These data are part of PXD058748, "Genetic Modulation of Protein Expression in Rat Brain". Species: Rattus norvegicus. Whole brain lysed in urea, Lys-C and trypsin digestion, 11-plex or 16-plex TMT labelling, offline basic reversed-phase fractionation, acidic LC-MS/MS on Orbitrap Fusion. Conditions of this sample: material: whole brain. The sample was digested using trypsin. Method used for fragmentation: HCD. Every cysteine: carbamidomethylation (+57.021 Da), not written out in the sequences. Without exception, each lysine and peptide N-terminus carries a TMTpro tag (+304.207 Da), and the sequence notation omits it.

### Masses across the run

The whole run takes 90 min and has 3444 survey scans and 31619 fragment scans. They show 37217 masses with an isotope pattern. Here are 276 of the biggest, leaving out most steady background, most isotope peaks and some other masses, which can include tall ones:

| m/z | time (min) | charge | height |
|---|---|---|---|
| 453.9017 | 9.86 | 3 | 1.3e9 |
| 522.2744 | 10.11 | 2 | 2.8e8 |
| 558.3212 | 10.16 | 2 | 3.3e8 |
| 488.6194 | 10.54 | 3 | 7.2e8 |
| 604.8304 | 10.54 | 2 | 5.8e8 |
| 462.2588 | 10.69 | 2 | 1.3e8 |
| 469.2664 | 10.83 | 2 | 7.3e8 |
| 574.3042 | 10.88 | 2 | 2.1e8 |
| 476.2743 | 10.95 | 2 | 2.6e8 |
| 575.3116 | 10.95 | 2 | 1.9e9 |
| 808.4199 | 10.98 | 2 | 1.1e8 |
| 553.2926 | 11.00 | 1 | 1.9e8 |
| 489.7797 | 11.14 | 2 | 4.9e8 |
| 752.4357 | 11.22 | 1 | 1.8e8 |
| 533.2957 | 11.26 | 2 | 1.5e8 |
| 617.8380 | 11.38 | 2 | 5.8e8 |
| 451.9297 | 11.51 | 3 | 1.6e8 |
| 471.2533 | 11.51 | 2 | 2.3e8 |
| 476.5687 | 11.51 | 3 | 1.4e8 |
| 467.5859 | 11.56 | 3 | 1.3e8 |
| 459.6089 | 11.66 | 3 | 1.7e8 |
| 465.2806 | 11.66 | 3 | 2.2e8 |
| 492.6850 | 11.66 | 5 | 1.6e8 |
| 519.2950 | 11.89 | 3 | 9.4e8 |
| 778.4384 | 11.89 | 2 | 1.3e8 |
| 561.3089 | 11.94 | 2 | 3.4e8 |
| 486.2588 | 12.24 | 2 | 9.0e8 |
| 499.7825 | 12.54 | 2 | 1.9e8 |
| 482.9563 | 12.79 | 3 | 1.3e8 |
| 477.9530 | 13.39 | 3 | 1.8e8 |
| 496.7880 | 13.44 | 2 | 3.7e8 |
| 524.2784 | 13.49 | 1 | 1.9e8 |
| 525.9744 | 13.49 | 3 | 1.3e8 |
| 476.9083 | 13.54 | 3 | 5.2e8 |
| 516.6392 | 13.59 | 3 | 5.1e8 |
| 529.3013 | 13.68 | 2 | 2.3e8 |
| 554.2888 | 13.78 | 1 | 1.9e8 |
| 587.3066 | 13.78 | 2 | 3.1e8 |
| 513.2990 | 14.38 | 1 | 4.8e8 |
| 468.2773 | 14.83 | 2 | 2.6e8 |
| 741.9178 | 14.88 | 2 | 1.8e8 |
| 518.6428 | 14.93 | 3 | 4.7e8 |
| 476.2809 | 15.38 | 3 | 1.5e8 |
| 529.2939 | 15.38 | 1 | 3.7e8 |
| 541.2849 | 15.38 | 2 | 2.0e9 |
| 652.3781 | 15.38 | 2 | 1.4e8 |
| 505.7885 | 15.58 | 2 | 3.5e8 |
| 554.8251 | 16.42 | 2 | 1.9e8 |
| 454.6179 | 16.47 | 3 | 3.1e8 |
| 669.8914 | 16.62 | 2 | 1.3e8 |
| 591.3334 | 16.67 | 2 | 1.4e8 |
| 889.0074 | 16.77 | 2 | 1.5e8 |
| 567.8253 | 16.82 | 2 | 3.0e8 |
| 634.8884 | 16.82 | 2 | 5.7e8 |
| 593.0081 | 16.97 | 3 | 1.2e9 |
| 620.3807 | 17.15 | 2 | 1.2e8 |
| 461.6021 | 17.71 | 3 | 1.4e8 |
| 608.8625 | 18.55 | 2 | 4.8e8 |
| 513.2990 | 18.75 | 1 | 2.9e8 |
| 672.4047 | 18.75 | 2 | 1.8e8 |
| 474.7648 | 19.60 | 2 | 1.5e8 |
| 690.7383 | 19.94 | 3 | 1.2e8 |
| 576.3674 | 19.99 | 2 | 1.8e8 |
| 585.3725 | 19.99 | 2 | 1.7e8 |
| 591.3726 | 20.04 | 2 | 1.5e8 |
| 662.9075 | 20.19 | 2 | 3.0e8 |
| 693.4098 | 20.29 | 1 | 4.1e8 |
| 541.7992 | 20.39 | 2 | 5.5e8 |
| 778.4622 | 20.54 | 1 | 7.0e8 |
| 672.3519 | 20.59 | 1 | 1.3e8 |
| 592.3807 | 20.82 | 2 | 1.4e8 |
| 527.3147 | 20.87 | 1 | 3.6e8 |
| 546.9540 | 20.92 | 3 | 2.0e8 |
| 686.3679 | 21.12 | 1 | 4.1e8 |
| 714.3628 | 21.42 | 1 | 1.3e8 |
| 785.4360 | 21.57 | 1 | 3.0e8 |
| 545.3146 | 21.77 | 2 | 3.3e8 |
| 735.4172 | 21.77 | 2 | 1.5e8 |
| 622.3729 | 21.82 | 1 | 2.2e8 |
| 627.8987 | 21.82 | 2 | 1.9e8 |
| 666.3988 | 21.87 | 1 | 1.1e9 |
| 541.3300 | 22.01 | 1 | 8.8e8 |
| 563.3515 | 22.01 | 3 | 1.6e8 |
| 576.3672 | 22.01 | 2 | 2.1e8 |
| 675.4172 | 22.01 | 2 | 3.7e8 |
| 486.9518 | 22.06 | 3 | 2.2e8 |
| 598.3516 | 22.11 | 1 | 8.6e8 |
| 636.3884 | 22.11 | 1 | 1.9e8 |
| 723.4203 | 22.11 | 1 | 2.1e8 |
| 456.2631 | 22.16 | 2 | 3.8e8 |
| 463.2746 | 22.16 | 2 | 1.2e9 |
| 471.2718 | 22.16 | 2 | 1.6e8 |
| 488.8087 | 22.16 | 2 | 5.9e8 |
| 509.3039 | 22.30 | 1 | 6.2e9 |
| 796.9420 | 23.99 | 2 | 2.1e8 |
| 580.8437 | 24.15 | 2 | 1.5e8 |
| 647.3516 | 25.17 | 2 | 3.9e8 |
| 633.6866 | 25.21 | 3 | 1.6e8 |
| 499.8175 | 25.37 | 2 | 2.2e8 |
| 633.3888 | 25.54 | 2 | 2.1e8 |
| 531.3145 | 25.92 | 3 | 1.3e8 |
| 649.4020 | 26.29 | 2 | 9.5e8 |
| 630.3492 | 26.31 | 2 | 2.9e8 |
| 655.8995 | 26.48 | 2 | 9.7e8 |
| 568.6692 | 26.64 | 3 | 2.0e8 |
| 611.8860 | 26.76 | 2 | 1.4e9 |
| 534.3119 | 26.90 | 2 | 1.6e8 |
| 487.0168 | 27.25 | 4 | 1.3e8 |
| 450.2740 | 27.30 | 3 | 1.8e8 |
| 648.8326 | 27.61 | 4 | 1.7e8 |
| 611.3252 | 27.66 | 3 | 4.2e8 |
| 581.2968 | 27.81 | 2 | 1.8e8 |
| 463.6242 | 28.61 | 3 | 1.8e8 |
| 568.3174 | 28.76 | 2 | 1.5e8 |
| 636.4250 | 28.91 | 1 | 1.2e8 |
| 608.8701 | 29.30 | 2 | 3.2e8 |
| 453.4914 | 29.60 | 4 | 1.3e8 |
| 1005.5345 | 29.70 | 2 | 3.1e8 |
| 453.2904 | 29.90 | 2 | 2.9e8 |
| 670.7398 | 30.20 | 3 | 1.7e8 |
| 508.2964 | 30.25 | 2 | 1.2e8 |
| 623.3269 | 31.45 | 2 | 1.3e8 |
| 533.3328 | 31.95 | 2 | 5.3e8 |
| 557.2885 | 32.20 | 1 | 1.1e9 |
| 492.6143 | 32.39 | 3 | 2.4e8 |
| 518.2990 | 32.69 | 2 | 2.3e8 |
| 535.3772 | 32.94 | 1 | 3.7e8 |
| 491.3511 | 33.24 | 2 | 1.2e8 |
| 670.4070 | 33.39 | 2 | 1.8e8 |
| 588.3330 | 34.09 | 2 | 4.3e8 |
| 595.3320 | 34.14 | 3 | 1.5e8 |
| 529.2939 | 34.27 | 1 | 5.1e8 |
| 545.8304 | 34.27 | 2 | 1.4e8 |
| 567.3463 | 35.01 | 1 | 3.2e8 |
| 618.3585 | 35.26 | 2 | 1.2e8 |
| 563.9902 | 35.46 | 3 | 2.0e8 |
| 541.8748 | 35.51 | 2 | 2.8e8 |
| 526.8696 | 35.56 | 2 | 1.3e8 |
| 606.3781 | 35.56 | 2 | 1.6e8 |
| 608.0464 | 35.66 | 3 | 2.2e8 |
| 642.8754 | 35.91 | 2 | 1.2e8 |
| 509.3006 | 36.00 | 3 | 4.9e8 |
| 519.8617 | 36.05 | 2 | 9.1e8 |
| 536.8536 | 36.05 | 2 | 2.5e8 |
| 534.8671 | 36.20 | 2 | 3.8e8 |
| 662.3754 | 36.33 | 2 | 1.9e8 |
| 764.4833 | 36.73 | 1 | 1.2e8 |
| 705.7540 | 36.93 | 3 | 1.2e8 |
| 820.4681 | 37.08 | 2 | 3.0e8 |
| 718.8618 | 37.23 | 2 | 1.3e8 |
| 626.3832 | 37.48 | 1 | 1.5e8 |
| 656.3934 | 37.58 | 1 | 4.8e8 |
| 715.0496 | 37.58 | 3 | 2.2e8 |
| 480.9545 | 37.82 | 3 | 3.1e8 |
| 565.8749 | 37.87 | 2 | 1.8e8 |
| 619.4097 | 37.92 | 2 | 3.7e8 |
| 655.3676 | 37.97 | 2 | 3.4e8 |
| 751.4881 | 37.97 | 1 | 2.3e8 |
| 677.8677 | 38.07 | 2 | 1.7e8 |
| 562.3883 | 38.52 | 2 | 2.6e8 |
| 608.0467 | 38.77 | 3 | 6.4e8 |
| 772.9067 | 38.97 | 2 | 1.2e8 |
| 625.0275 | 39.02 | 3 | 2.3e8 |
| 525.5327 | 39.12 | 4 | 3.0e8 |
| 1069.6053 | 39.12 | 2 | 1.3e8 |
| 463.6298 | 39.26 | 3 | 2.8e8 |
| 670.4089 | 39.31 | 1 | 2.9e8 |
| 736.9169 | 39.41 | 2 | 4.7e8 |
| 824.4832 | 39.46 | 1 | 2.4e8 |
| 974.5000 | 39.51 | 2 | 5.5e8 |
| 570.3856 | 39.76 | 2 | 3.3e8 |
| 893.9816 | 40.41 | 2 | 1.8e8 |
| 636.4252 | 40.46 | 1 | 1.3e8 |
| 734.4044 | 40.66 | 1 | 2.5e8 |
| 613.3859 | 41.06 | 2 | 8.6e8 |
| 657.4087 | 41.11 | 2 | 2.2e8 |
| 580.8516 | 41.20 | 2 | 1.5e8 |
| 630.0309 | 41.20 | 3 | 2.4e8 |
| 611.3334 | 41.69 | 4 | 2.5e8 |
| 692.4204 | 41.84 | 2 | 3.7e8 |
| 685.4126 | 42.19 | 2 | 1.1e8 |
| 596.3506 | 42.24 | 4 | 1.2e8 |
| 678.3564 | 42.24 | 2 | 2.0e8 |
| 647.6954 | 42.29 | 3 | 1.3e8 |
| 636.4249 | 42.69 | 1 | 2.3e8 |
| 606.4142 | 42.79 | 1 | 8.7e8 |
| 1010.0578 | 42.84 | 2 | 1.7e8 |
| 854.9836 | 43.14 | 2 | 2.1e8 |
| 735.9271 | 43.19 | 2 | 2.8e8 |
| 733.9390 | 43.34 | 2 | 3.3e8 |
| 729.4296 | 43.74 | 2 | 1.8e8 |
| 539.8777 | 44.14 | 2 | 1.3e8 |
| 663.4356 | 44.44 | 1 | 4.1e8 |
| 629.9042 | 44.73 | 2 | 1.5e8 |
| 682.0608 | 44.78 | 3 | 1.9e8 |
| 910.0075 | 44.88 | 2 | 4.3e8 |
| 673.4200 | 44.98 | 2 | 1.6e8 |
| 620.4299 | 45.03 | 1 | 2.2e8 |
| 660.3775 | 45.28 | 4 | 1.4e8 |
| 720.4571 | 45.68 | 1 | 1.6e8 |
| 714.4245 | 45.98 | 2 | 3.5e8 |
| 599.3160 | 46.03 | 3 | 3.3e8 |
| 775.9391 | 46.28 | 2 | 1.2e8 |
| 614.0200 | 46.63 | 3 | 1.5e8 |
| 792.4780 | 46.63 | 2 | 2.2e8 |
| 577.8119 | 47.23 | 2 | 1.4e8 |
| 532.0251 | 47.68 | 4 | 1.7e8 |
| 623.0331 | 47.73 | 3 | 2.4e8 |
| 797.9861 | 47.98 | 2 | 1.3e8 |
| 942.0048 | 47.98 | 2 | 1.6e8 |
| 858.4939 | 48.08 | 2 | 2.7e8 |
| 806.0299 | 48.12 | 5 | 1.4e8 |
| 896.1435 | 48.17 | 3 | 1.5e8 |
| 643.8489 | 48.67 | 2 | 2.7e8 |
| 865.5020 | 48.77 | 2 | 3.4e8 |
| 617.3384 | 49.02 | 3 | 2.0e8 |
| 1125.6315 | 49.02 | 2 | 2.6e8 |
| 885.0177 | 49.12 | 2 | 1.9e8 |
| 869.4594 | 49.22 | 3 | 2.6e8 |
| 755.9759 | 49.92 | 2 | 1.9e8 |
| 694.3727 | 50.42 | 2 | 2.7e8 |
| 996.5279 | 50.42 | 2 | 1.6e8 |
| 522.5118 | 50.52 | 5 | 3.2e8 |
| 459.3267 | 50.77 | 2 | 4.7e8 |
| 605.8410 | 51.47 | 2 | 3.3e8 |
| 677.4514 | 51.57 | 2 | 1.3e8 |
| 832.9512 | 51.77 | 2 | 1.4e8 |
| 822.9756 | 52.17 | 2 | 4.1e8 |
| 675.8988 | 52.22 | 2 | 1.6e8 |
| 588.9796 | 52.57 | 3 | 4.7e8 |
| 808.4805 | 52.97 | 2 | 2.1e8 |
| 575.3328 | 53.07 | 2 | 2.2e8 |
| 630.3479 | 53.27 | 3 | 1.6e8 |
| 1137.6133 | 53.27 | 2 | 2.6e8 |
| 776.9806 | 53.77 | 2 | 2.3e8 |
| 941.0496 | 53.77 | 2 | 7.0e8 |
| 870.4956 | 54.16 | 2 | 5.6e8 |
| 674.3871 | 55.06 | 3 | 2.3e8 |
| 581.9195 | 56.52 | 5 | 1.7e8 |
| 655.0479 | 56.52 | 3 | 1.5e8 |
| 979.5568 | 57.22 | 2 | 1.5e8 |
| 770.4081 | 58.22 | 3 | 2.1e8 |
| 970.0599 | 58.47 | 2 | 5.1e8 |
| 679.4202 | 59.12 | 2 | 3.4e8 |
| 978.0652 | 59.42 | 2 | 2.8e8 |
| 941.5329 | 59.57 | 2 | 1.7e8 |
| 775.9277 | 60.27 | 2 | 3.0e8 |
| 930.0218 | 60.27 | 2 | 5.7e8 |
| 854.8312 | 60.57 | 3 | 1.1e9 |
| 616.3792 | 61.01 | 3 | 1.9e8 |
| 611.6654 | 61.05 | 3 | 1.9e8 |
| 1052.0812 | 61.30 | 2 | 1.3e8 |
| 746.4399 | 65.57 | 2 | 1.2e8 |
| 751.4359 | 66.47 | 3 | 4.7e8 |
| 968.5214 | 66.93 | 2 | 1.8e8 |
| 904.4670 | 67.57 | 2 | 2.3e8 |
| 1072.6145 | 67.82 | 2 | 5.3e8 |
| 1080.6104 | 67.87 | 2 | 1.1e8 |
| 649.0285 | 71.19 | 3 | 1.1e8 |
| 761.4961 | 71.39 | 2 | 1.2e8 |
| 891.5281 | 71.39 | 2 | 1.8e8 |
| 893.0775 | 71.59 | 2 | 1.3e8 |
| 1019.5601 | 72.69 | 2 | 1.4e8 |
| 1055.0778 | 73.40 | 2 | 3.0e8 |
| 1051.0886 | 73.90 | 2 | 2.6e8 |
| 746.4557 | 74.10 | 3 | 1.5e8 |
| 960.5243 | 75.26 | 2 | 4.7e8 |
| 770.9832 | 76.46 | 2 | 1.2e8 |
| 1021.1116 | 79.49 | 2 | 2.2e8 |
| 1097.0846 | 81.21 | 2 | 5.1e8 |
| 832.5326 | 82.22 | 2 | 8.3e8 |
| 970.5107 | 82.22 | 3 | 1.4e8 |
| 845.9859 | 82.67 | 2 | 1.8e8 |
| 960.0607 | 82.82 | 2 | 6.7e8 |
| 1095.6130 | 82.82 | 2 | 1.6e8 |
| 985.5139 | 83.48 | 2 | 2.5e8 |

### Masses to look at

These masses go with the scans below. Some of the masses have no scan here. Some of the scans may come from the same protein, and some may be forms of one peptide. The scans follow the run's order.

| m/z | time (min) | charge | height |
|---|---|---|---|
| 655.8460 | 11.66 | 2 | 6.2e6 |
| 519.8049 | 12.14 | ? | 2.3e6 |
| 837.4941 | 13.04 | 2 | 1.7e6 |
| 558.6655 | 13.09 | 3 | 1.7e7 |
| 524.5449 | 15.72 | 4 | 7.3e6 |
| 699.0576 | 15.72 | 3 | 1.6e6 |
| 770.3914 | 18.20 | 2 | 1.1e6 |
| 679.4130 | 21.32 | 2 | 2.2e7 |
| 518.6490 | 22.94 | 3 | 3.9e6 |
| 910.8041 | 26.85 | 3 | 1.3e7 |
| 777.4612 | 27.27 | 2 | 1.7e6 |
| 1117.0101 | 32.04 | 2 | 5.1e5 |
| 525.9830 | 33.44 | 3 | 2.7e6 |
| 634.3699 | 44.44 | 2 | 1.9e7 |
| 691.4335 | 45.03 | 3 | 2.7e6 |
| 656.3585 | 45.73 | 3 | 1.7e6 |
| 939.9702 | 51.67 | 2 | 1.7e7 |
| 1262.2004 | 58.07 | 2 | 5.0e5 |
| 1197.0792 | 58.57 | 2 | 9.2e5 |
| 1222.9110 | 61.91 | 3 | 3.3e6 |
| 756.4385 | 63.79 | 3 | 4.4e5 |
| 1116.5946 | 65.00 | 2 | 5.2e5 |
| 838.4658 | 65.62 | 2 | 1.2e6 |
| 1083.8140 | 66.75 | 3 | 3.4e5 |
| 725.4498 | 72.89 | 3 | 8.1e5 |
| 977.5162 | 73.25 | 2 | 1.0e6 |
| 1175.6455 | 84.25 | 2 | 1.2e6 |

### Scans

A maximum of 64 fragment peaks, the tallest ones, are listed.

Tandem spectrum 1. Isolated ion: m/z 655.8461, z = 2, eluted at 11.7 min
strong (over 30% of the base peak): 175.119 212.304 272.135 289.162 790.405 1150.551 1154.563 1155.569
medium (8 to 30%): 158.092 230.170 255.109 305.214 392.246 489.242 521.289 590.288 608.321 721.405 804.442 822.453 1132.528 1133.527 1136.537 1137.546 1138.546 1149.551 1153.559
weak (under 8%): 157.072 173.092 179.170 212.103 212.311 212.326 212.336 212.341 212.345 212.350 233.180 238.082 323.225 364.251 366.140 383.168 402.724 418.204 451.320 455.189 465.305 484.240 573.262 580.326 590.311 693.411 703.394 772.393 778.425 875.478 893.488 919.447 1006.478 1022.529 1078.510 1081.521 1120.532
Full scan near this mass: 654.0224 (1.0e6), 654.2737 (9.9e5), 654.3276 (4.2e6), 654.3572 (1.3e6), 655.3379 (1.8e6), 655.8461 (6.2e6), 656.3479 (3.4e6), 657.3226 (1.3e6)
Fragment assignments: y1 +R 175.119; y2 +N 289.162; y3 +E 418.204; y4 +A 489.242; y5 +T 590.288; y7 +SL 790.405; y8 +E 919.447; b1 +S 392.246; b2 +E 521.289; b3 +S 608.321; b4 +L 721.405; b5 +T 822.453; b6 +A 893.488; b7 +E 1022.529; y1-NH3 158.092; y2-NH3 272.135; y5-NH3 573.262; y7-H2O 772.393; b3-H2O 590.311; b4-H2O 703.394; b5-H2O 804.442; b6-H2O 875.478; a1 364.251; a3 580.326; a4 693.411; int. TA 173.092; tag ion 305.214
Candidates, best first:
1. SESLTAENR (99%)

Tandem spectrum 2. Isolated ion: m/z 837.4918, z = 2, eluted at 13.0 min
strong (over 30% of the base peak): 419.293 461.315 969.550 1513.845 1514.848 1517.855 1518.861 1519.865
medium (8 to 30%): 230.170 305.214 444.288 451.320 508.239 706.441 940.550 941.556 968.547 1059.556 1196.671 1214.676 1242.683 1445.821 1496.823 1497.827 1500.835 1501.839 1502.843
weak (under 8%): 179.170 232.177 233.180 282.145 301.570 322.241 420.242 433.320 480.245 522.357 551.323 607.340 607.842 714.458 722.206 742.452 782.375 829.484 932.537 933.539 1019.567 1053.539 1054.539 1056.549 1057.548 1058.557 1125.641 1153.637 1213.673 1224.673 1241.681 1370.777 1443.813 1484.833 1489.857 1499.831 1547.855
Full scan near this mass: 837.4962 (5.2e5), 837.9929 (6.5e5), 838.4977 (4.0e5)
Fragment assignments: y1 +K 451.320; y2 +A 522.357; y4 +PS 706.441; y6 +PE 932.537; y7 +S 1019.567; y9 +PP 1213.673; y9^2 607.340; b1 +R 461.315; b4 +PPS 742.452; b6 +PE 968.547; a1 433.320; a4 714.458; a6 940.550; tag ion 305.214; y6 M+1 933.539
Candidates, best first:
1. RPPSPEPSAK (98%)

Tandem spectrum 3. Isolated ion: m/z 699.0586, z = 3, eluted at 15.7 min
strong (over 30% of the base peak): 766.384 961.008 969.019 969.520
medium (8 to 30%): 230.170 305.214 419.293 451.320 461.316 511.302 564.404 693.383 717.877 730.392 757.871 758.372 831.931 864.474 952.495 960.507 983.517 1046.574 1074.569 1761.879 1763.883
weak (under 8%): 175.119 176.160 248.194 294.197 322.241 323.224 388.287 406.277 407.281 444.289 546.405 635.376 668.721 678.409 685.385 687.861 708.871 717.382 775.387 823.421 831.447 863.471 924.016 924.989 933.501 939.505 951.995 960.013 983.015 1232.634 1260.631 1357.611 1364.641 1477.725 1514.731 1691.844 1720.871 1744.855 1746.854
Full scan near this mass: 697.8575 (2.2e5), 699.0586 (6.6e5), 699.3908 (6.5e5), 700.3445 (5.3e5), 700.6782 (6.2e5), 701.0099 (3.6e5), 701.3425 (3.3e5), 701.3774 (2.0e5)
Fragment assignments: y1 +K 451.320; y2 +I 564.404; y6^2 511.302; b1 +R 461.316; b7 1074.569; b9 +GE 1260.631; b10^2 +R 708.871; b11^2 +D 766.384; b5-NH3 831.447; b11-NH3 1514.731; b11-NH3^2 757.871; a2 546.405; a7 1046.574; a9 1232.634; parent-NH3^3 693.383; tag ion 305.214; b11-NH3^2 M+1 758.372
Candidates, best first:
1. RLGCGPEGERDIK (99%)

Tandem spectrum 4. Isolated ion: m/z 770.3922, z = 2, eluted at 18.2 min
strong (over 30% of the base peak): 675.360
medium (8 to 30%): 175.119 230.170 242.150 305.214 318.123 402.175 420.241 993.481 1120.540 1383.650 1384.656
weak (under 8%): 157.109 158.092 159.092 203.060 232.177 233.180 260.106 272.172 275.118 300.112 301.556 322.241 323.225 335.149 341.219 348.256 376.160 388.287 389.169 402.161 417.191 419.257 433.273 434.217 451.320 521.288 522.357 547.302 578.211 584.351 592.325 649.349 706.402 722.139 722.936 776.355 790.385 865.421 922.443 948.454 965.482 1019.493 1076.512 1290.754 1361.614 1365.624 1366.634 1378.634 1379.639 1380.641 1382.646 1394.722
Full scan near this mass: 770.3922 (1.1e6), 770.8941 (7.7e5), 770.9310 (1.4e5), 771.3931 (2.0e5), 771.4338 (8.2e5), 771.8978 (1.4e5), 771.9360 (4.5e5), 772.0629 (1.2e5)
Fragment assignments: y1 +R 175.119; y2 +C 335.149; y3 +V 434.217; y4 +L 547.302; y6 +GA 675.360; y7 +D 790.385; y9 +GT 948.454; y10 +A 1019.493; y11 +T 1120.540; b1 +D 420.241; b2 +T 521.288; b3 +A 592.325; b4 +G 649.349; b6 +TD 865.421; b7 +G 922.443; b8 +A 993.481; y1-H2O 157.109; y1-NH3 158.092; y2-NH3 318.123; y3-NH3 417.191; a8 965.482; int. GAL 242.150; int. VC 260.106; int. GALV 341.219; tag ion 305.214
Candidates, best first:
1. DTAGTDGALVCR (99%)

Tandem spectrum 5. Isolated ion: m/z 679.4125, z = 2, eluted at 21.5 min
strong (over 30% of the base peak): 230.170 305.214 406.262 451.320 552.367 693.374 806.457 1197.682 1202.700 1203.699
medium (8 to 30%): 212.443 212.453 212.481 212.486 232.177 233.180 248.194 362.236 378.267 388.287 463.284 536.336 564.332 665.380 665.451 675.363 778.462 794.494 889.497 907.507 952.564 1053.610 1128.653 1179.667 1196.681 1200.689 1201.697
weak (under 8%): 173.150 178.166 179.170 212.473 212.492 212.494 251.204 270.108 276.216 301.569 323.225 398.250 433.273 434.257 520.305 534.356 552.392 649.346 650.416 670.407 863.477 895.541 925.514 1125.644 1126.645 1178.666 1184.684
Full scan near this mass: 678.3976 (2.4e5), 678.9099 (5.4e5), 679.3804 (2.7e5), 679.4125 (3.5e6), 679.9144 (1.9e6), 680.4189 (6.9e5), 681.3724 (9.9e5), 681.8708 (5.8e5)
Fragment assignments: y1 +K 451.320; y2 +T 552.367; y3 +I 665.451; y4 +E 794.494; y5 +T 895.541; y6 +G 952.564; b1 +T 406.262; b2 +G 463.284; b3 +T 564.332; b4 +E 693.374; b5 +I 806.457; b6 +T 907.507; y2-H2O 534.356; b4-H2O 675.363; b6-H2O 889.497; a1 378.267; a3 536.336; a4 665.380; a5 778.462; parent-H2O^2 670.407; tag ion 305.214
Candidates, best first:
1. TGTEITK (98%)

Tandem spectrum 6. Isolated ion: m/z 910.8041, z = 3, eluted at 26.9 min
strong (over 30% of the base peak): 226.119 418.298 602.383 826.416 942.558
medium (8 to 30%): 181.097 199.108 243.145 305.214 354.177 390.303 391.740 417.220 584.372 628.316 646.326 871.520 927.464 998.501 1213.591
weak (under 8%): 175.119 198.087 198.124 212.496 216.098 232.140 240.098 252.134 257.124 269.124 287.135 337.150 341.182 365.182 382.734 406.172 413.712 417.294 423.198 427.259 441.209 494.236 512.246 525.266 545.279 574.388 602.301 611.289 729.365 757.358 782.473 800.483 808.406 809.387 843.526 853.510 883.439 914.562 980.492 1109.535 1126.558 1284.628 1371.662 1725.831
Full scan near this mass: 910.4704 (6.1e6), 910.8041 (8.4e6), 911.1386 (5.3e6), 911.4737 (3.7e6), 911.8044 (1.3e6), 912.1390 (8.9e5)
Fragment assignments: y1 +R 175.119; y2 +G 232.140; y4 +GQ 417.220; y5 +Q 545.279; y6 +T 646.326; b1 +L 418.298; b3 +PS 602.383; b5 +PT 800.483; b6 +A 871.520; b7 +A 942.558; y6-H2O 628.316; y7-CH4SO 729.365; y8-CH4SO 826.416; y9-CH4SO 927.464; y10-CH4SO 998.501; y11-CH4SO 1126.558; y12-CH4SO 1213.591; y13-CH4SO 1284.628; y14-CH4SO 1371.662; b3-H2O 584.372; b5-H2O 782.473; b6-H2O 853.510; a1 390.303; a3 574.388; a6 843.526; a7 914.562; int. PT-H2O 181.097; int. QS-H2O 198.087; int. PQ-CO 198.124; int. PT 199.108; int. QS 216.098; int. PQ 226.119; int. QQ 257.124; int. QSA-H2O 269.124; int. QSA 287.135; int. PTAA 341.182; int. PQQ 354.177; int. PQQS 441.209; int. PQQSA 512.246; int. PSPTAA 525.266; tag ion 305.214
Candidates, best first:
1. LPSPTAAPQQSASQATPM[+15.9949]TQGQGR (90%)

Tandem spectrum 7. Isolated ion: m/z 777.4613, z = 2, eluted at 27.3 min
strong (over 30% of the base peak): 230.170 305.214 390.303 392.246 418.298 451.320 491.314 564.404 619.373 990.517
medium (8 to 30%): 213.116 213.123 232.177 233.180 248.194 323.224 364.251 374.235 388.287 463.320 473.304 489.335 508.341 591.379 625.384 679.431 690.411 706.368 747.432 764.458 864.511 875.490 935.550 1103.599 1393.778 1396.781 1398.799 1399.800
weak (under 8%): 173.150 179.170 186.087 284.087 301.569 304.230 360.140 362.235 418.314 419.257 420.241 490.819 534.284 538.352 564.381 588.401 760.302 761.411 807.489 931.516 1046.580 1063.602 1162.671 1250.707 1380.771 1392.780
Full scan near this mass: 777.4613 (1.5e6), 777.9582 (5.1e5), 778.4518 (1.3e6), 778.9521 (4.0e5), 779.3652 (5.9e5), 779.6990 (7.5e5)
Fragment assignments: y1 +K 451.320; y2 +L 564.404; y3 +D 679.431; y4 +Q 807.489; y5 +G 864.511; y6 +A 935.550; y7 +Q 1063.602; y8 +V 1162.671; b1 +S 392.246; b2 +V 491.314; b3 +Q 619.373; b4 +A 690.411; b5 +G 747.432; b6 +Q 875.490; b7 +D 990.517; b8 +L 1103.599; y7-NH3 1046.580; b2-H2O 473.304; a1 364.251; a2 463.320; a3 591.379; int. GQ 186.087; tag ion 305.214
Candidates, best first:
1. SVQAGQDLK (99%)

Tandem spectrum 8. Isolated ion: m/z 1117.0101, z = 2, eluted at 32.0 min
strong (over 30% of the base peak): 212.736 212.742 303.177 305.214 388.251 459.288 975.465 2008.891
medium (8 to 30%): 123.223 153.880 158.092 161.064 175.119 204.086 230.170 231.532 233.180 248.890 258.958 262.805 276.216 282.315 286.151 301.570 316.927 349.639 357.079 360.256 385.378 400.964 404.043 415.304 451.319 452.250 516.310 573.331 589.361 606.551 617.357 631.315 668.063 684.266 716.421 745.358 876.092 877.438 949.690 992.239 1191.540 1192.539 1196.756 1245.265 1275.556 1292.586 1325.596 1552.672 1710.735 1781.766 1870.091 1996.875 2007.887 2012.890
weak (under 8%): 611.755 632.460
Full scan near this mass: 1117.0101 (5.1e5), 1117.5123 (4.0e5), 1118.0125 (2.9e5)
Fragment assignments: y1 +R 175.119; y2 +Q 303.177; y6 631.315; y7 +N 745.358; y9 +MV 975.465; y11 +SE 1191.540; y12 +T 1292.586; y14 +ME 1552.672; y16 +GT 1710.735; y17 +A 1781.766; b1 +M[+15.9949] 452.250; y1-NH3 158.092; y2-NH3 286.151; y12-NH3 1275.556; b2-CH4SO 459.288; b3-CH4SO 516.310; b4-CH4SO 617.357; b6-CH4SO 877.438; b10-CH4SO 1325.596; tag ion 305.214; y11 M+1 1192.539
Candidates, best first:
1. M[+15.9949]AGTMETSEMVNGAAEQR (99%)

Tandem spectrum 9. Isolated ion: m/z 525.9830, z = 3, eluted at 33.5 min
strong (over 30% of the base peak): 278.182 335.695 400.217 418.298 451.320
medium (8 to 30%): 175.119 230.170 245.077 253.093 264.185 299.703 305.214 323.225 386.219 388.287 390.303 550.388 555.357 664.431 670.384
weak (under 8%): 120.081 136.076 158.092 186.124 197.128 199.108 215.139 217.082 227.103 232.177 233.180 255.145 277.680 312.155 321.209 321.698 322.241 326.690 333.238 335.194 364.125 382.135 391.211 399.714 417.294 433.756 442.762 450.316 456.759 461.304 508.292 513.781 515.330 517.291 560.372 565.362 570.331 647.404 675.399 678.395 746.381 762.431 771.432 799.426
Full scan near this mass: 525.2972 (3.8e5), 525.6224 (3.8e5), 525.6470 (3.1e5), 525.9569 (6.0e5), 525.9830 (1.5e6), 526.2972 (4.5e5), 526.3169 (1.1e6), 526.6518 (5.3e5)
Fragment assignments: y1 +K 451.320; y2 +V 550.388; y3 +N 664.431; b1 +L 418.298; b2 +H 555.357; b2^2 278.182; b3 +D 670.384; b3^2 335.695; b4 +E 799.426; b4^2 400.217; b5^2 +I 456.759; b6^2 +N 513.781; y3-NH3 647.404; b3-H2O^2 326.690; b4-H2O^2 391.211; a1 390.303; a4 771.432; int. DE-CO 217.082; int. DE 245.077; int. HD 253.093; int. HDE-H2O 364.125; int. HDE 382.135; tag ion 305.214
Candidates, best first:
1. LHDEINVK (99%)

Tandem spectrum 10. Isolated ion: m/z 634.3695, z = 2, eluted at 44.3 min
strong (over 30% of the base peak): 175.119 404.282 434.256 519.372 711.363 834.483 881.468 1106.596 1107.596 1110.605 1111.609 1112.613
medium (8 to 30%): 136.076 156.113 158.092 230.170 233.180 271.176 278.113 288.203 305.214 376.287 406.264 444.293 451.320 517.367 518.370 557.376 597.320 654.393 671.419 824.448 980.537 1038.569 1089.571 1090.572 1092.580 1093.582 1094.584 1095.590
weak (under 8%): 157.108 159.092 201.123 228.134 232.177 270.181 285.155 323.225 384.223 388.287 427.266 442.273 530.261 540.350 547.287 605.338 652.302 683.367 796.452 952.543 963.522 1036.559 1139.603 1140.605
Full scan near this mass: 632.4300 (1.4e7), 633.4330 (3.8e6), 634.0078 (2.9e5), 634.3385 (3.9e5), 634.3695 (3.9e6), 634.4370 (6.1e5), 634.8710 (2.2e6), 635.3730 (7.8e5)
Fragment assignments: y1 +R 175.119; y2 +L 288.203; y4 +GV 444.293; y5 +I 557.376; y6 +N 671.419; y7 +Y 834.483; b1 +E 434.256; b2 +Y 597.320; b3 +N 711.363; b4 +I 824.448; b5 +G 881.468; b6 +V 980.537; y1-H2O 157.108; y1-NH3 158.092; y2-NH3 271.176; y4-NH3 427.266; y5-NH3 540.350; y6-NH3 654.393; a1 406.264; a3 683.367; a4 796.452; a6 952.543; int. IGV 270.181; int. NIG 285.155; int. NIGV 384.223; imm. Y 136.076; tag ion 305.214
Candidates, best first:
1. EYNIGVLR (99%)

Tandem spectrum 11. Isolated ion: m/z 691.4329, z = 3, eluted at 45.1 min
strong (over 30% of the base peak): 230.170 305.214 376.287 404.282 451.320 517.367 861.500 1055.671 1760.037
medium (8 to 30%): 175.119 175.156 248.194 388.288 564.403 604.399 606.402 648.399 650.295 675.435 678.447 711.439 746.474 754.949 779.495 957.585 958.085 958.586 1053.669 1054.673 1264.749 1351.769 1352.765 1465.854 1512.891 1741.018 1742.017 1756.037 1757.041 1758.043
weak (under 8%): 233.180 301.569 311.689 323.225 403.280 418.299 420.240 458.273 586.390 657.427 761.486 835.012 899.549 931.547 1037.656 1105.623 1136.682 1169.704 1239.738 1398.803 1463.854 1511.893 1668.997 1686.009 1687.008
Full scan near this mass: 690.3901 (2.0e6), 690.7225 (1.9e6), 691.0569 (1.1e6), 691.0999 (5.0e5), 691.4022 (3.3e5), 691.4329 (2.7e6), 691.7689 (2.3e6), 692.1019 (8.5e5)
Fragment assignments: y1 +K 451.320; y2 +I 564.403; y3 +N 678.447; y4 +T 779.495; y5^2 +K 606.402; y10^2 835.012; b1 +V 404.282; b2 +L 517.367; b3 +S 604.399; b4 +A 675.435; b5 +A 746.474; b6 +D 861.500; b9^2 +KTN 754.949; y4-H2O 761.486; b3-H2O 586.390; b4-H2O 657.427; a1 376.287; int. KTN 648.399; tag ion 305.214
Candidates, best first:
1. VLSAADKTNIK (99%)

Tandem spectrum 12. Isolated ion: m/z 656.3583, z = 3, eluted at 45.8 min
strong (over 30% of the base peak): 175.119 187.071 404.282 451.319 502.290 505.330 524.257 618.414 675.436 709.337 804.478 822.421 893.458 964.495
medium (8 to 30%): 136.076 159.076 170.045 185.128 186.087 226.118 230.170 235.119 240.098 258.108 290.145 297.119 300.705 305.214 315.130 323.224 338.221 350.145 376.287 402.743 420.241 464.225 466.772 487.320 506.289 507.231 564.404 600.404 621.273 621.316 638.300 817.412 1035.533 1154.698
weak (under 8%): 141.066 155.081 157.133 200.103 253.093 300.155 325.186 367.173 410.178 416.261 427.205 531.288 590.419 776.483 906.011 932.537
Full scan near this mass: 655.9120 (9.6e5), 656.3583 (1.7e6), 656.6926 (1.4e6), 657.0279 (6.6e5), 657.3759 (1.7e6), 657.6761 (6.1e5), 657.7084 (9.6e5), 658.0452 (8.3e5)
Fragment assignments: y1 +R 175.119; y2 +D 290.145; y3 +H 427.205; y4 +P 524.257; y5 +N 638.300; y6 +A 709.337; y7 +L 822.421; y8 +A 893.458; y9 +A 964.495; y10 +A 1035.533; b1 +V 404.282; b2 +T 505.330; b3 +L 618.414; b4 +G 675.436; b5 +E 804.478; b6 +Q 932.537; y3-NH3 410.178; y4-NH3 507.231; y5-NH3 621.273; b2-H2O 487.320; b3-H2O 600.404; a1 376.287; a3 590.419; a5 776.483; int. AL-CO 157.133; int. GE-CO 159.076; int. AL 185.128; int. AN 186.087; int. GE 187.071; int. QA 200.103; int. PH 235.119; int. EQ-H2O 240.098; int. HD 253.093; int. EQ 258.108; int. GEQ-H2O 297.119; int. LGE 300.155; int. GEQ 315.130; int. PHD 350.145; tag ion 305.214
Candidates, best first:
1. VTLGEQAAALANPHDR (99%)

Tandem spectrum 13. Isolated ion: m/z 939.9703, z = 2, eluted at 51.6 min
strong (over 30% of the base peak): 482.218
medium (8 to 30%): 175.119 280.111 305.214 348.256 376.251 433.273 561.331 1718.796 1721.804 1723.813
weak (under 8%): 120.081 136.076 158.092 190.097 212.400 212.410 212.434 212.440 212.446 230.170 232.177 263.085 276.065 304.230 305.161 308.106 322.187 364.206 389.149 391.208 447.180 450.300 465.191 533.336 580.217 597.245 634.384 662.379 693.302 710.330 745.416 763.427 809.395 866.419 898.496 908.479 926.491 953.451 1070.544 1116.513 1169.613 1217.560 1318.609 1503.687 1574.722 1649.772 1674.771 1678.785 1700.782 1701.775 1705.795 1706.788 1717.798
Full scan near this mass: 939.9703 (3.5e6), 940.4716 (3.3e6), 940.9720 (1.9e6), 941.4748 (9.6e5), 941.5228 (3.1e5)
Fragment assignments: y1 +R 175.119; y2 +F 322.187; y3 +C 482.218; y4 +D 597.245; y5 +I 710.330; y6 +V 809.395; y7 +G 866.419; y8 +S 953.451; y9 +Y 1116.513; y10 +T 1217.560; y11 +T 1318.609; y13 +GQ 1503.687; b1 +A 376.251; b2 +G 433.273; b3 +Q 561.331; b4 +T 662.379; b5 +T 763.427; b6 +Y 926.491; b8 +SG 1070.544; b9 +V 1169.613; y1-NH3 158.092; y2-NH3 305.161; y3-NH3 465.191; y4-NH3 580.217; y5-NH3 693.302; b5-H2O 745.416; b6-H2O 908.479; a1 348.256; a3 533.336; a4 634.384; a6 898.496; int. DC 276.065; int. CF-CO 280.111; int. CF 308.106; int. IDC 389.149; imm. F 120.081; imm. Y 136.076; tag ion 305.214
Candidates, best first:
1. AGQTTYSGVIDCFR (99%)

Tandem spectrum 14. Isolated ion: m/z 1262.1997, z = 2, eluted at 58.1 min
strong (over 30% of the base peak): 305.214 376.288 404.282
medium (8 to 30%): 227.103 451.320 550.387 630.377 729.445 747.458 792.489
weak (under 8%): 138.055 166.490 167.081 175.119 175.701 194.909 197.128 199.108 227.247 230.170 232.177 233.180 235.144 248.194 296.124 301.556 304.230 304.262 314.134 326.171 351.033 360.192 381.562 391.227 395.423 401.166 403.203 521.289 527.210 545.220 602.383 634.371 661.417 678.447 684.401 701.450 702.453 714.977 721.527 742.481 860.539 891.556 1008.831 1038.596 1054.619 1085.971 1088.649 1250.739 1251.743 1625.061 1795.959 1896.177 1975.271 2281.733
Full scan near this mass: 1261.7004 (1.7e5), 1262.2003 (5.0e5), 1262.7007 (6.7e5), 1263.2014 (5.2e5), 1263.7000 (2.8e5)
Fragment assignments: y1 +K 451.320; y2 +V 550.387; y3 +Q 678.447; y4 +N 792.489; y5 +V 891.556; y6 +Y 1054.619; y8 +PV 1250.739; b1 +V 404.282; b3 +PE 630.377; b4 +V 729.445; y3-NH3 661.417; a1 376.288; a3 602.383; a4 701.450; int. VP 197.128; int. PE-CO 199.108; int. PE 227.103; int. PSE-H2O 296.124; int. PSE 314.134; int. PEV 326.171; int. PVY 360.192; int. PSES 401.166; int. PSESGS 545.220; tag ion 305.214; y8 M+1 1251.743
Candidates, best first:
1. VPEVPSESGSPVYVNQVK (99%)

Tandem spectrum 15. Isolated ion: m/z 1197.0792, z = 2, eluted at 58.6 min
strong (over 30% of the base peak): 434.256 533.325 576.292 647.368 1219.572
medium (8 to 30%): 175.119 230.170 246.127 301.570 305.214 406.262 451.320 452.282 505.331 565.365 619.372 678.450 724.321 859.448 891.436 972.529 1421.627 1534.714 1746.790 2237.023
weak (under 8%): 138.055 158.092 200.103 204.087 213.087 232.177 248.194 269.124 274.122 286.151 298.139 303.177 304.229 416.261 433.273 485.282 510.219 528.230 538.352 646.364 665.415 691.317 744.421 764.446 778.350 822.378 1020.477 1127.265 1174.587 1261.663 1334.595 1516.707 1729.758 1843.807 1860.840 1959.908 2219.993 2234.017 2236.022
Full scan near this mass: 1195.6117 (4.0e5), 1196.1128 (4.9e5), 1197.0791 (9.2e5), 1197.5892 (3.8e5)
Fragment assignments: y1 +R 175.119; y2 +Q 303.177; y3 +L 416.261; y4 +C 576.292; y5 +D 691.317; y6 +S 778.350; y7 +L 891.436; y8 +E 1020.477; y10 +AQ 1219.572; y11 +D 1334.595; y12 +S 1421.627; y13 +L 1534.714; y15 +PD 1746.790; y16 +N 1860.840; y17 +V 1959.908; b1 +E 434.256; b2 +V 533.325; b3 +N 647.368; b4 +P 744.421; b5 +D 859.448; b6 +L 972.529; b8 +SD 1174.587; y1-NH3 158.092; y2-NH3 286.151; y13-H2O 1516.707; y15-NH3 1729.758; y16-NH3 1843.807; a1 406.262; a2 505.331; a3 619.372; int. AQ 200.103; int. PD 213.087; int. CL-CO 246.127; int. CL 274.122; int. PDLSD 528.230; tag ion 305.214
Candidates, best first:
1. EVNPDLSDAQELSDCLQR (99%)

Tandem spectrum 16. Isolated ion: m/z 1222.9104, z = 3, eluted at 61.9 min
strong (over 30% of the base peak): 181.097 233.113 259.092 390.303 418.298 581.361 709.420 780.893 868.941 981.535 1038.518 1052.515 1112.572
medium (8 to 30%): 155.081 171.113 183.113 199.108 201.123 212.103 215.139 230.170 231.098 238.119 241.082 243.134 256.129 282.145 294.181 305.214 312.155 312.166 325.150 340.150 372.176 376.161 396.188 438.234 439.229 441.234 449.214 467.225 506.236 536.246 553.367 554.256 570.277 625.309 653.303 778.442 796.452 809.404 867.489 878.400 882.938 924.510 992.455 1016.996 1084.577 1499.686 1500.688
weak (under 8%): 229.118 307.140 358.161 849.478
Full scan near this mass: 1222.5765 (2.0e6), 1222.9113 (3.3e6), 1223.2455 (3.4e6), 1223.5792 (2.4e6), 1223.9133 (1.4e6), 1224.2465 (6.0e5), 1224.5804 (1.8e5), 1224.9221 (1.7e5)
Fragment assignments: y2 +VD 233.113; y16 1499.686; b1 +L 418.298; b2 +Y 581.361; b3 +Q 709.420; b4 +S 796.452; b5 +A 867.489; b6 +G 924.510; b7 +G 981.535; b8 +M 1112.572; b4-H2O 778.442; b5-H2O 849.478; a1 390.303; a2 553.367; a8 1084.577; int. PGG 212.103; int. GPT-H2O 238.119; int. GPT 256.129; int. PPS 282.145; int. EEV-H2O 340.150; int. EEV 358.161; int. IEE 372.176; int. PPSGG 396.188; int. PTIE 441.234; int. PPSGGA 467.225; int. PTIEE 570.277; tag ion 305.214; y16 M+1 1500.688
Candidates, best first:
1. LYQSAGGMPGGM[+15.9949]PGGFPGGGAPPSGGASSGPTIEEVD (90%)

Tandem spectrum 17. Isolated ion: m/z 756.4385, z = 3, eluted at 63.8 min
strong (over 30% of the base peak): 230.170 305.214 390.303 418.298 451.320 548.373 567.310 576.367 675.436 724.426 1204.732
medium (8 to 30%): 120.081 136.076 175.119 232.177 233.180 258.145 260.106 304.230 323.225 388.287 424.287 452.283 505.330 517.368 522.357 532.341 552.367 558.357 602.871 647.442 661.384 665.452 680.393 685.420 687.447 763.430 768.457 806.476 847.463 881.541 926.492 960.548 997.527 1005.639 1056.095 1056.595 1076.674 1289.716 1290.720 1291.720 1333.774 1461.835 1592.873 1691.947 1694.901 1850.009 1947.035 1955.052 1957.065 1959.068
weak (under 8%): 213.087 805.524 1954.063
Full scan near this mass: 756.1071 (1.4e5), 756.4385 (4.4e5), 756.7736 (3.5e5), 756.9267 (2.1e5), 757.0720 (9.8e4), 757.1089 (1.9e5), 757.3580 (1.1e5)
Fragment assignments: y1 +K 451.320; y2 +P 548.373; y4 +TR 805.524; y6 +SL 1005.639; y7 +A 1076.674; y9 +GA 1204.732; y9^2 602.871; y10 +E 1333.774; y11 +Q 1461.835; y12 +M 1592.873; y13 +V 1691.947; y15 +SA 1850.009; b1 +I 418.298; b2 +S 505.330; b3 +A 576.367; b4 +V 675.436; b5 +M 806.476; y3-NH3 687.447; b3-H2O 558.357; a1 390.303; a4 647.442; int. SAV 258.145; int. MQ 260.106; tag ion 305.214
Candidates, best first:
1. ISAVMQEGAASLTRPK (99%)

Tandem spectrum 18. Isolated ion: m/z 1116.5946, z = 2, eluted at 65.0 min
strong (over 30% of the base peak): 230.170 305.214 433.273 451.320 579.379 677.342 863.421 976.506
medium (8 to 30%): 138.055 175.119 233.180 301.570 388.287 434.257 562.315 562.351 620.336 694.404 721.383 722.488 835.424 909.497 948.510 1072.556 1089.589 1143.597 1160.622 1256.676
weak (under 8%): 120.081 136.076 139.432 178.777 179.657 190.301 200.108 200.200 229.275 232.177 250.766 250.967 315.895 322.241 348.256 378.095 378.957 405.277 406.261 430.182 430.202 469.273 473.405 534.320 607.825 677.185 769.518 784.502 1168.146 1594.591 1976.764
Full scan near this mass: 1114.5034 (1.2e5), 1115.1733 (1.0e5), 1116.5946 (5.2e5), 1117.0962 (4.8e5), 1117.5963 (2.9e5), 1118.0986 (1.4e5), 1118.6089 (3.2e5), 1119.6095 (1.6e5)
Fragment assignments: y1 +K 451.320; y2 +Q 579.379; y3 +D 694.404; y5 +SQ 909.497; y6 +Y 1072.556; y7 +A 1143.597; y8 +L 1256.676; b1 +Q 433.273; b2 +E 562.315; b3 +D 677.342; b4 +W 863.421; b5 +I 976.506; b6 +L 1089.589; b7 +A 1160.622; y2-NH3 562.351; y8-NH3^2 620.336; a1 405.277; a2 534.320; a4 835.424; a5 948.510; imm. Y 136.076; tag ion 305.214
Candidates, best first:
1. QEDWILAYSQDQK (99%)

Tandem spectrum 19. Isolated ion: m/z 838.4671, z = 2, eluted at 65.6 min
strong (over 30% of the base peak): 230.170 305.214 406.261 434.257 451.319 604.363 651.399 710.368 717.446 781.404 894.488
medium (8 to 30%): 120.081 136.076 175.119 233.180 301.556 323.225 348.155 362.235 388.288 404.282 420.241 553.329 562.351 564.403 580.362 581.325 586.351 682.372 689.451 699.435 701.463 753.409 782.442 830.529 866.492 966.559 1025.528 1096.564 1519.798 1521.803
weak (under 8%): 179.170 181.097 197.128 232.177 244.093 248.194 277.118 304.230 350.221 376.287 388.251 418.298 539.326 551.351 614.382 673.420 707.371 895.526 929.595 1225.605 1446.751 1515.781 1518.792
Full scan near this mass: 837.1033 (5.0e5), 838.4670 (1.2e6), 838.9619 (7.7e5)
Fragment assignments: y1 +K 451.319; y2 +E 580.362; y3 +A 651.399; y4 +M 782.442; y5 +L 895.526; y6 +A 966.559; b1 +E 434.257; b2 +F 581.325; b3 +E 710.368; b4 +A 781.404; b5 +L 894.488; b6 +M 1025.528; b7 +A 1096.564; b8 +E 1225.605; y2-H2O 562.351; a1 406.261; a2 553.329; a3 682.372; a4 753.409; a5 866.492; int. FE 277.118; int. FEA 348.155; imm. F 120.081; tag ion 305.214
Candidates, best first:
1. EFEALMAEK (99%)

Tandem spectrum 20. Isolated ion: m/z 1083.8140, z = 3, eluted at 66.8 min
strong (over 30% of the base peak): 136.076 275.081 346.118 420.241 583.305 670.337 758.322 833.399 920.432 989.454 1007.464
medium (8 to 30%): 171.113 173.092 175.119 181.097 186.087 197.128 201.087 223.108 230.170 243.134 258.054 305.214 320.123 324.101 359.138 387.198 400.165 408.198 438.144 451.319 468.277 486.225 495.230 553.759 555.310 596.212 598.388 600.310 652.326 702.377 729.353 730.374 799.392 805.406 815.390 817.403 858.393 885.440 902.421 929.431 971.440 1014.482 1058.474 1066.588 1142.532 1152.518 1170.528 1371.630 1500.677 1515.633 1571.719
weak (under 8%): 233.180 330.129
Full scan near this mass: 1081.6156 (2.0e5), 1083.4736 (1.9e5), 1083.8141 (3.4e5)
Fragment assignments: y1 +R 175.119; b1 +Y 468.277; b2 +D 583.305; b3 +S 670.337; b4 +Y 833.399; b5 +S 920.432; b6 +S 1007.464; b7 +Y 1170.528; b10 +CNA 1515.633; y3-CH4SO 387.198; y6-CH4SO 600.310; y7-CH4SO 729.353; y8-CH4SO 858.393; y9-CH4SO 929.431; y10-CH4SO 1058.474; y13-CH4SO 1371.630; y14-CH4SO 1500.677; y15-CH4SO 1571.719; b3-H2O 652.326; b4-H2O 815.390; b5-H2O 902.421; b6-H2O 989.454; b7-H2O 1152.518; a2 555.310; a4 805.406; a7 1142.532; int. AV 171.113; int. AE-CO 173.092; int. NA 186.087; int. AE 201.087; int. EI 243.134; int. CN 275.081; int. YC 324.101; int. EAE 330.129; int. CNA 346.118; int. YCN 438.144; imm. Y 136.076; tag ion 305.214
Candidates, best first:
1. YDSYSSYCNAVAEAEIEAEEGGVEM[+15.9949]R (90%)

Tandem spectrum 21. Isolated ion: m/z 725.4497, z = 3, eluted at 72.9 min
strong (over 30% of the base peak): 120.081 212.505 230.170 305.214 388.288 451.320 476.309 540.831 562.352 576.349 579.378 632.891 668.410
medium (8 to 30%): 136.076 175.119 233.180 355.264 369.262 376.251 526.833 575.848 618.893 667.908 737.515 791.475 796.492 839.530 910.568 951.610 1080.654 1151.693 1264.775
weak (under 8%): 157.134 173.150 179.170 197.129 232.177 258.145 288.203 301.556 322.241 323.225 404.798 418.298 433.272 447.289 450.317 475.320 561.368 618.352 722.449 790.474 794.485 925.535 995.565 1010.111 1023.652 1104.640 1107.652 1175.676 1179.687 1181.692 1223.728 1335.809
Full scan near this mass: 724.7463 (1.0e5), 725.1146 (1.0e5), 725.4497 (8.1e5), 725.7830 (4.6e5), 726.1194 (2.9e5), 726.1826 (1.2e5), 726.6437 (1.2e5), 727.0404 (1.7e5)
Fragment assignments: y1 +K 451.320; y2 +Q 579.378; y4 +LF 839.530; y5 +A 910.568; y6 +I 1023.652; y8 +EA 1223.728; b1 +K 737.515; b1^2 369.262; b3 +VD 951.610; b3^2 476.309; b4 +E 1080.654; b4^2 540.831; b5 +A 1151.693; b5^2 576.349; b6 +I 1264.775; b6^2 632.891; b7 +A 1335.809; b7^2 668.410; y2-H2O 561.368; y2-NH3 562.352; imm. F 120.081; tag ion 305.214
Candidates, best first:
1. KVDEAIALFQK (99%)

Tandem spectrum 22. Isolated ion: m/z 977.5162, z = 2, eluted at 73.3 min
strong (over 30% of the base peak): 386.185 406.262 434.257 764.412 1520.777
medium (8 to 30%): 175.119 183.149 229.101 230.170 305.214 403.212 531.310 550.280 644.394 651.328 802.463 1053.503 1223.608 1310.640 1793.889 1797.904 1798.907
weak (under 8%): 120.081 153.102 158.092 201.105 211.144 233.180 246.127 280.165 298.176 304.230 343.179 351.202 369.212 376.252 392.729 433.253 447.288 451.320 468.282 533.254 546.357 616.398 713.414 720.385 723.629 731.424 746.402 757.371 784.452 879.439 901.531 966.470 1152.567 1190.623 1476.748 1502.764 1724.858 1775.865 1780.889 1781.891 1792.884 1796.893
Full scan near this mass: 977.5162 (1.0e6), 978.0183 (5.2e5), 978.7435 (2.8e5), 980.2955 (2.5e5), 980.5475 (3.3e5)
Fragment assignments: y1 +R 175.119; y3 +PM 403.212; y4 +F 550.280; y5 +T 651.328; y6 +I 764.412; y7 +D 879.439; y8 +S 966.470; y9 +S 1053.503; y10 +V 1152.567; y11 +A 1223.608; y12 +S 1310.640; y14 +PI 1520.777; b1 +E 434.257; b2 +P 531.310; b3 +I 644.394; b4 +S 731.424; b5 +A 802.463; b6 +V 901.531; b9 +SSD 1190.623; y1-NH3 158.092; y3-NH3 386.185; y4-NH3 533.254; y6-H2O 746.402; y14-H2O 1502.764; b4-H2O 713.414; b5-H2O 784.452; a1 406.262; a3 616.398; int. PI-CO 183.149; int. PM-CO 201.105; int. PI 211.144; int. PM 229.101; int. PIS-H2O 280.165; int. PIS 298.176; int. PISA 369.212; int. PISAV 468.282; imm. F 120.081; tag ion 305.214
Candidates, best first:
1. EPISAVSSDITFPMR (99%)

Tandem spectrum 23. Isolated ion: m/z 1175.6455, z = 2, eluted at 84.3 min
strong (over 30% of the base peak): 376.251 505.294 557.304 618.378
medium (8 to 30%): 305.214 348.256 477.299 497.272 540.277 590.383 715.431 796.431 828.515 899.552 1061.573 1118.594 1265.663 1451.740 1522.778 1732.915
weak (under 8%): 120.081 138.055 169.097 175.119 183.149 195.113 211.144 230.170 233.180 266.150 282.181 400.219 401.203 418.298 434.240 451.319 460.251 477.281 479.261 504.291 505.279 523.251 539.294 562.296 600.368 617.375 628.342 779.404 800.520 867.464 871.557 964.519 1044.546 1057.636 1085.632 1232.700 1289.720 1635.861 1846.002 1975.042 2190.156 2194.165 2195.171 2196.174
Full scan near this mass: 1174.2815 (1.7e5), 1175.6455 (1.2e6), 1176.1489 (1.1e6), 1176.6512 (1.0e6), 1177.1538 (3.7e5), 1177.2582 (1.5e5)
Fragment assignments: y1 +R 175.119; y4 +PST 460.251; y5 +P 557.304; y6 +A 628.342; y8 +PA 796.431; y9 +A 867.464; y10 +P 964.519; y11 +P 1061.573; y12 +G 1118.594; y13 +F 1265.663; y14 +W 1451.740; y15 +A 1522.778; y16 +L 1635.861; y17 +P 1732.915; y18 +L 1846.002; y19 +E 1975.042; b1 +A 376.251; b2 +E 505.294; b3 +L 618.378; b4 +P 715.431; b5 +L 828.515; b6 +A 899.552; b7 +W 1085.632; b8 +F 1232.700; b9 +G 1289.720; y5-H2O 539.294; y5-NH3 540.277; y8-NH3 779.404; y11-NH3 1044.546; b3-H2O 600.368; a1 348.256; a2 477.299; a3 590.383; a5 800.520; a6 871.557; a7 1057.636; int. PA 169.097; int. LP-CO 183.149; int. PP 195.113; int. LP 211.144; int. PPA 266.150; int. PLA 282.181; int. PPAPA 434.240; int. PPAPAA 505.279; imm. F 120.081; tag ion 305.214
Candidates, best first:
1. AELPLAWFGPPAPAAPPSTR (99%)

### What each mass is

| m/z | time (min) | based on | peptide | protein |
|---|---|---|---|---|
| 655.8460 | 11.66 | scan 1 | SESLTAENR | Herc1 |
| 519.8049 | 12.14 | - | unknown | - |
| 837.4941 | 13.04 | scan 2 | RPPSPEPSAK | Sptbn1 |
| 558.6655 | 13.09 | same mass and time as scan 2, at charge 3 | RPPSPEPSAK | Sptbn1 |
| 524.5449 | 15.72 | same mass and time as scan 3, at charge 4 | RLGCGPEGERDIK | a variant or close relative of Prkca |
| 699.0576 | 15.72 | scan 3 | RLGCGPEGERDIK | a variant or close relative of Prkca |
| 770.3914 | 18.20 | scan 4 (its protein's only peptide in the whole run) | DTAGTDGALVCR | Grip2 (rests on one peptide) |
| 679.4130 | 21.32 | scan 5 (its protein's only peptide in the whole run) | TGTEITK | Plcl2 (rests on one peptide) |
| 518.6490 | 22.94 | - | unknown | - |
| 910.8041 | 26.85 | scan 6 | LPSPTAAPQQSASQATPM[+15.9949]TQGQGR | Syn1 |
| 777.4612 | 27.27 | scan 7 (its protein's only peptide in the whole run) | SVQAGQDLK | Eif2b1 (rests on one peptide) |
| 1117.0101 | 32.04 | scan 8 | M[+15.9949]AGTMETSEMVNGAAEQR | Sptbn1 |
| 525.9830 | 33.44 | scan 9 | LHDEINVK | Golgb1 |
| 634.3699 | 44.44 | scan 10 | EYNIGVLR | Usp9x |
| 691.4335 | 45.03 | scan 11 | VLSAADKTNIK | a variant or close relative of Hba1 |
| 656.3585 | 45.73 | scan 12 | VTLGEQAAALANPHDR | Herc1 |
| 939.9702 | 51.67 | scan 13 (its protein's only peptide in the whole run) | AGQTTYSGVIDCFR | Slc25a12 (rests on one peptide) |
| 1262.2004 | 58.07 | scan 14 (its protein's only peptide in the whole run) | VPEVPSESGSPVYVNQVK | Htr1b (rests on one peptide) |
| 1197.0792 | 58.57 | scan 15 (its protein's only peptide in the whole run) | EVNPDLSDAQELSDCLQR | Clcc1 (rests on one peptide) |
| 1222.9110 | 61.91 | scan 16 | LYQSAGGMPGGM[+15.9949]PGGFPGGGAPPSGGASSGPTIEEVD | Hspa8 |
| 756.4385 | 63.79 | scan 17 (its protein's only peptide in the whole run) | ISAVMQEGAASLTRPK | Arhgap32 (rests on one peptide) |
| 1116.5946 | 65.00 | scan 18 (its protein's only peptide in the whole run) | QEDWILAYSQDQK | Sorcs1 (rests on one peptide) |
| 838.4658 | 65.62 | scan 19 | EFEALMAEK | Golgb1 |
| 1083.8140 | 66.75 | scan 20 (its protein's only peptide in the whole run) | YDSYSSYCNAVAEAEIEAEEGGVEM[+15.9949]R | Slc20a2 (rests on one peptide) |
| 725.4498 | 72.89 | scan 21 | KVDEAIALFQK | Vars1 |
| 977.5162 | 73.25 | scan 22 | EPISAVSSDITFPMR | Adgrb2 |
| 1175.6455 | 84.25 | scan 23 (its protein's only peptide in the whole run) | AELPLAWFGPPAPAAPPSTR | Tmem132e (rests on one peptide) |

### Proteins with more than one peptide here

- Scans 1 and 12: 2 peptides of HECT and RLD domain containing E3 ubiquitin protein ligase family member 1 (Herc1, A0A0G2JTT6). These scans cover residues 1489-1497 and 3146-3161 of its 4869 residues.
- Scans 2 and 8: 2 peptides of Spectrin beta chain (Sptbn1, A6JQC5). These scans cover residues 2099-2108 and 2140-2157 of its 2363 residues.
- Scans 9 and 19: 2 peptides of Golgin B1 (Golgb1, G3V6A8). These scans cover residues 1718-1726 and 2350-2357 of its 3228 residues.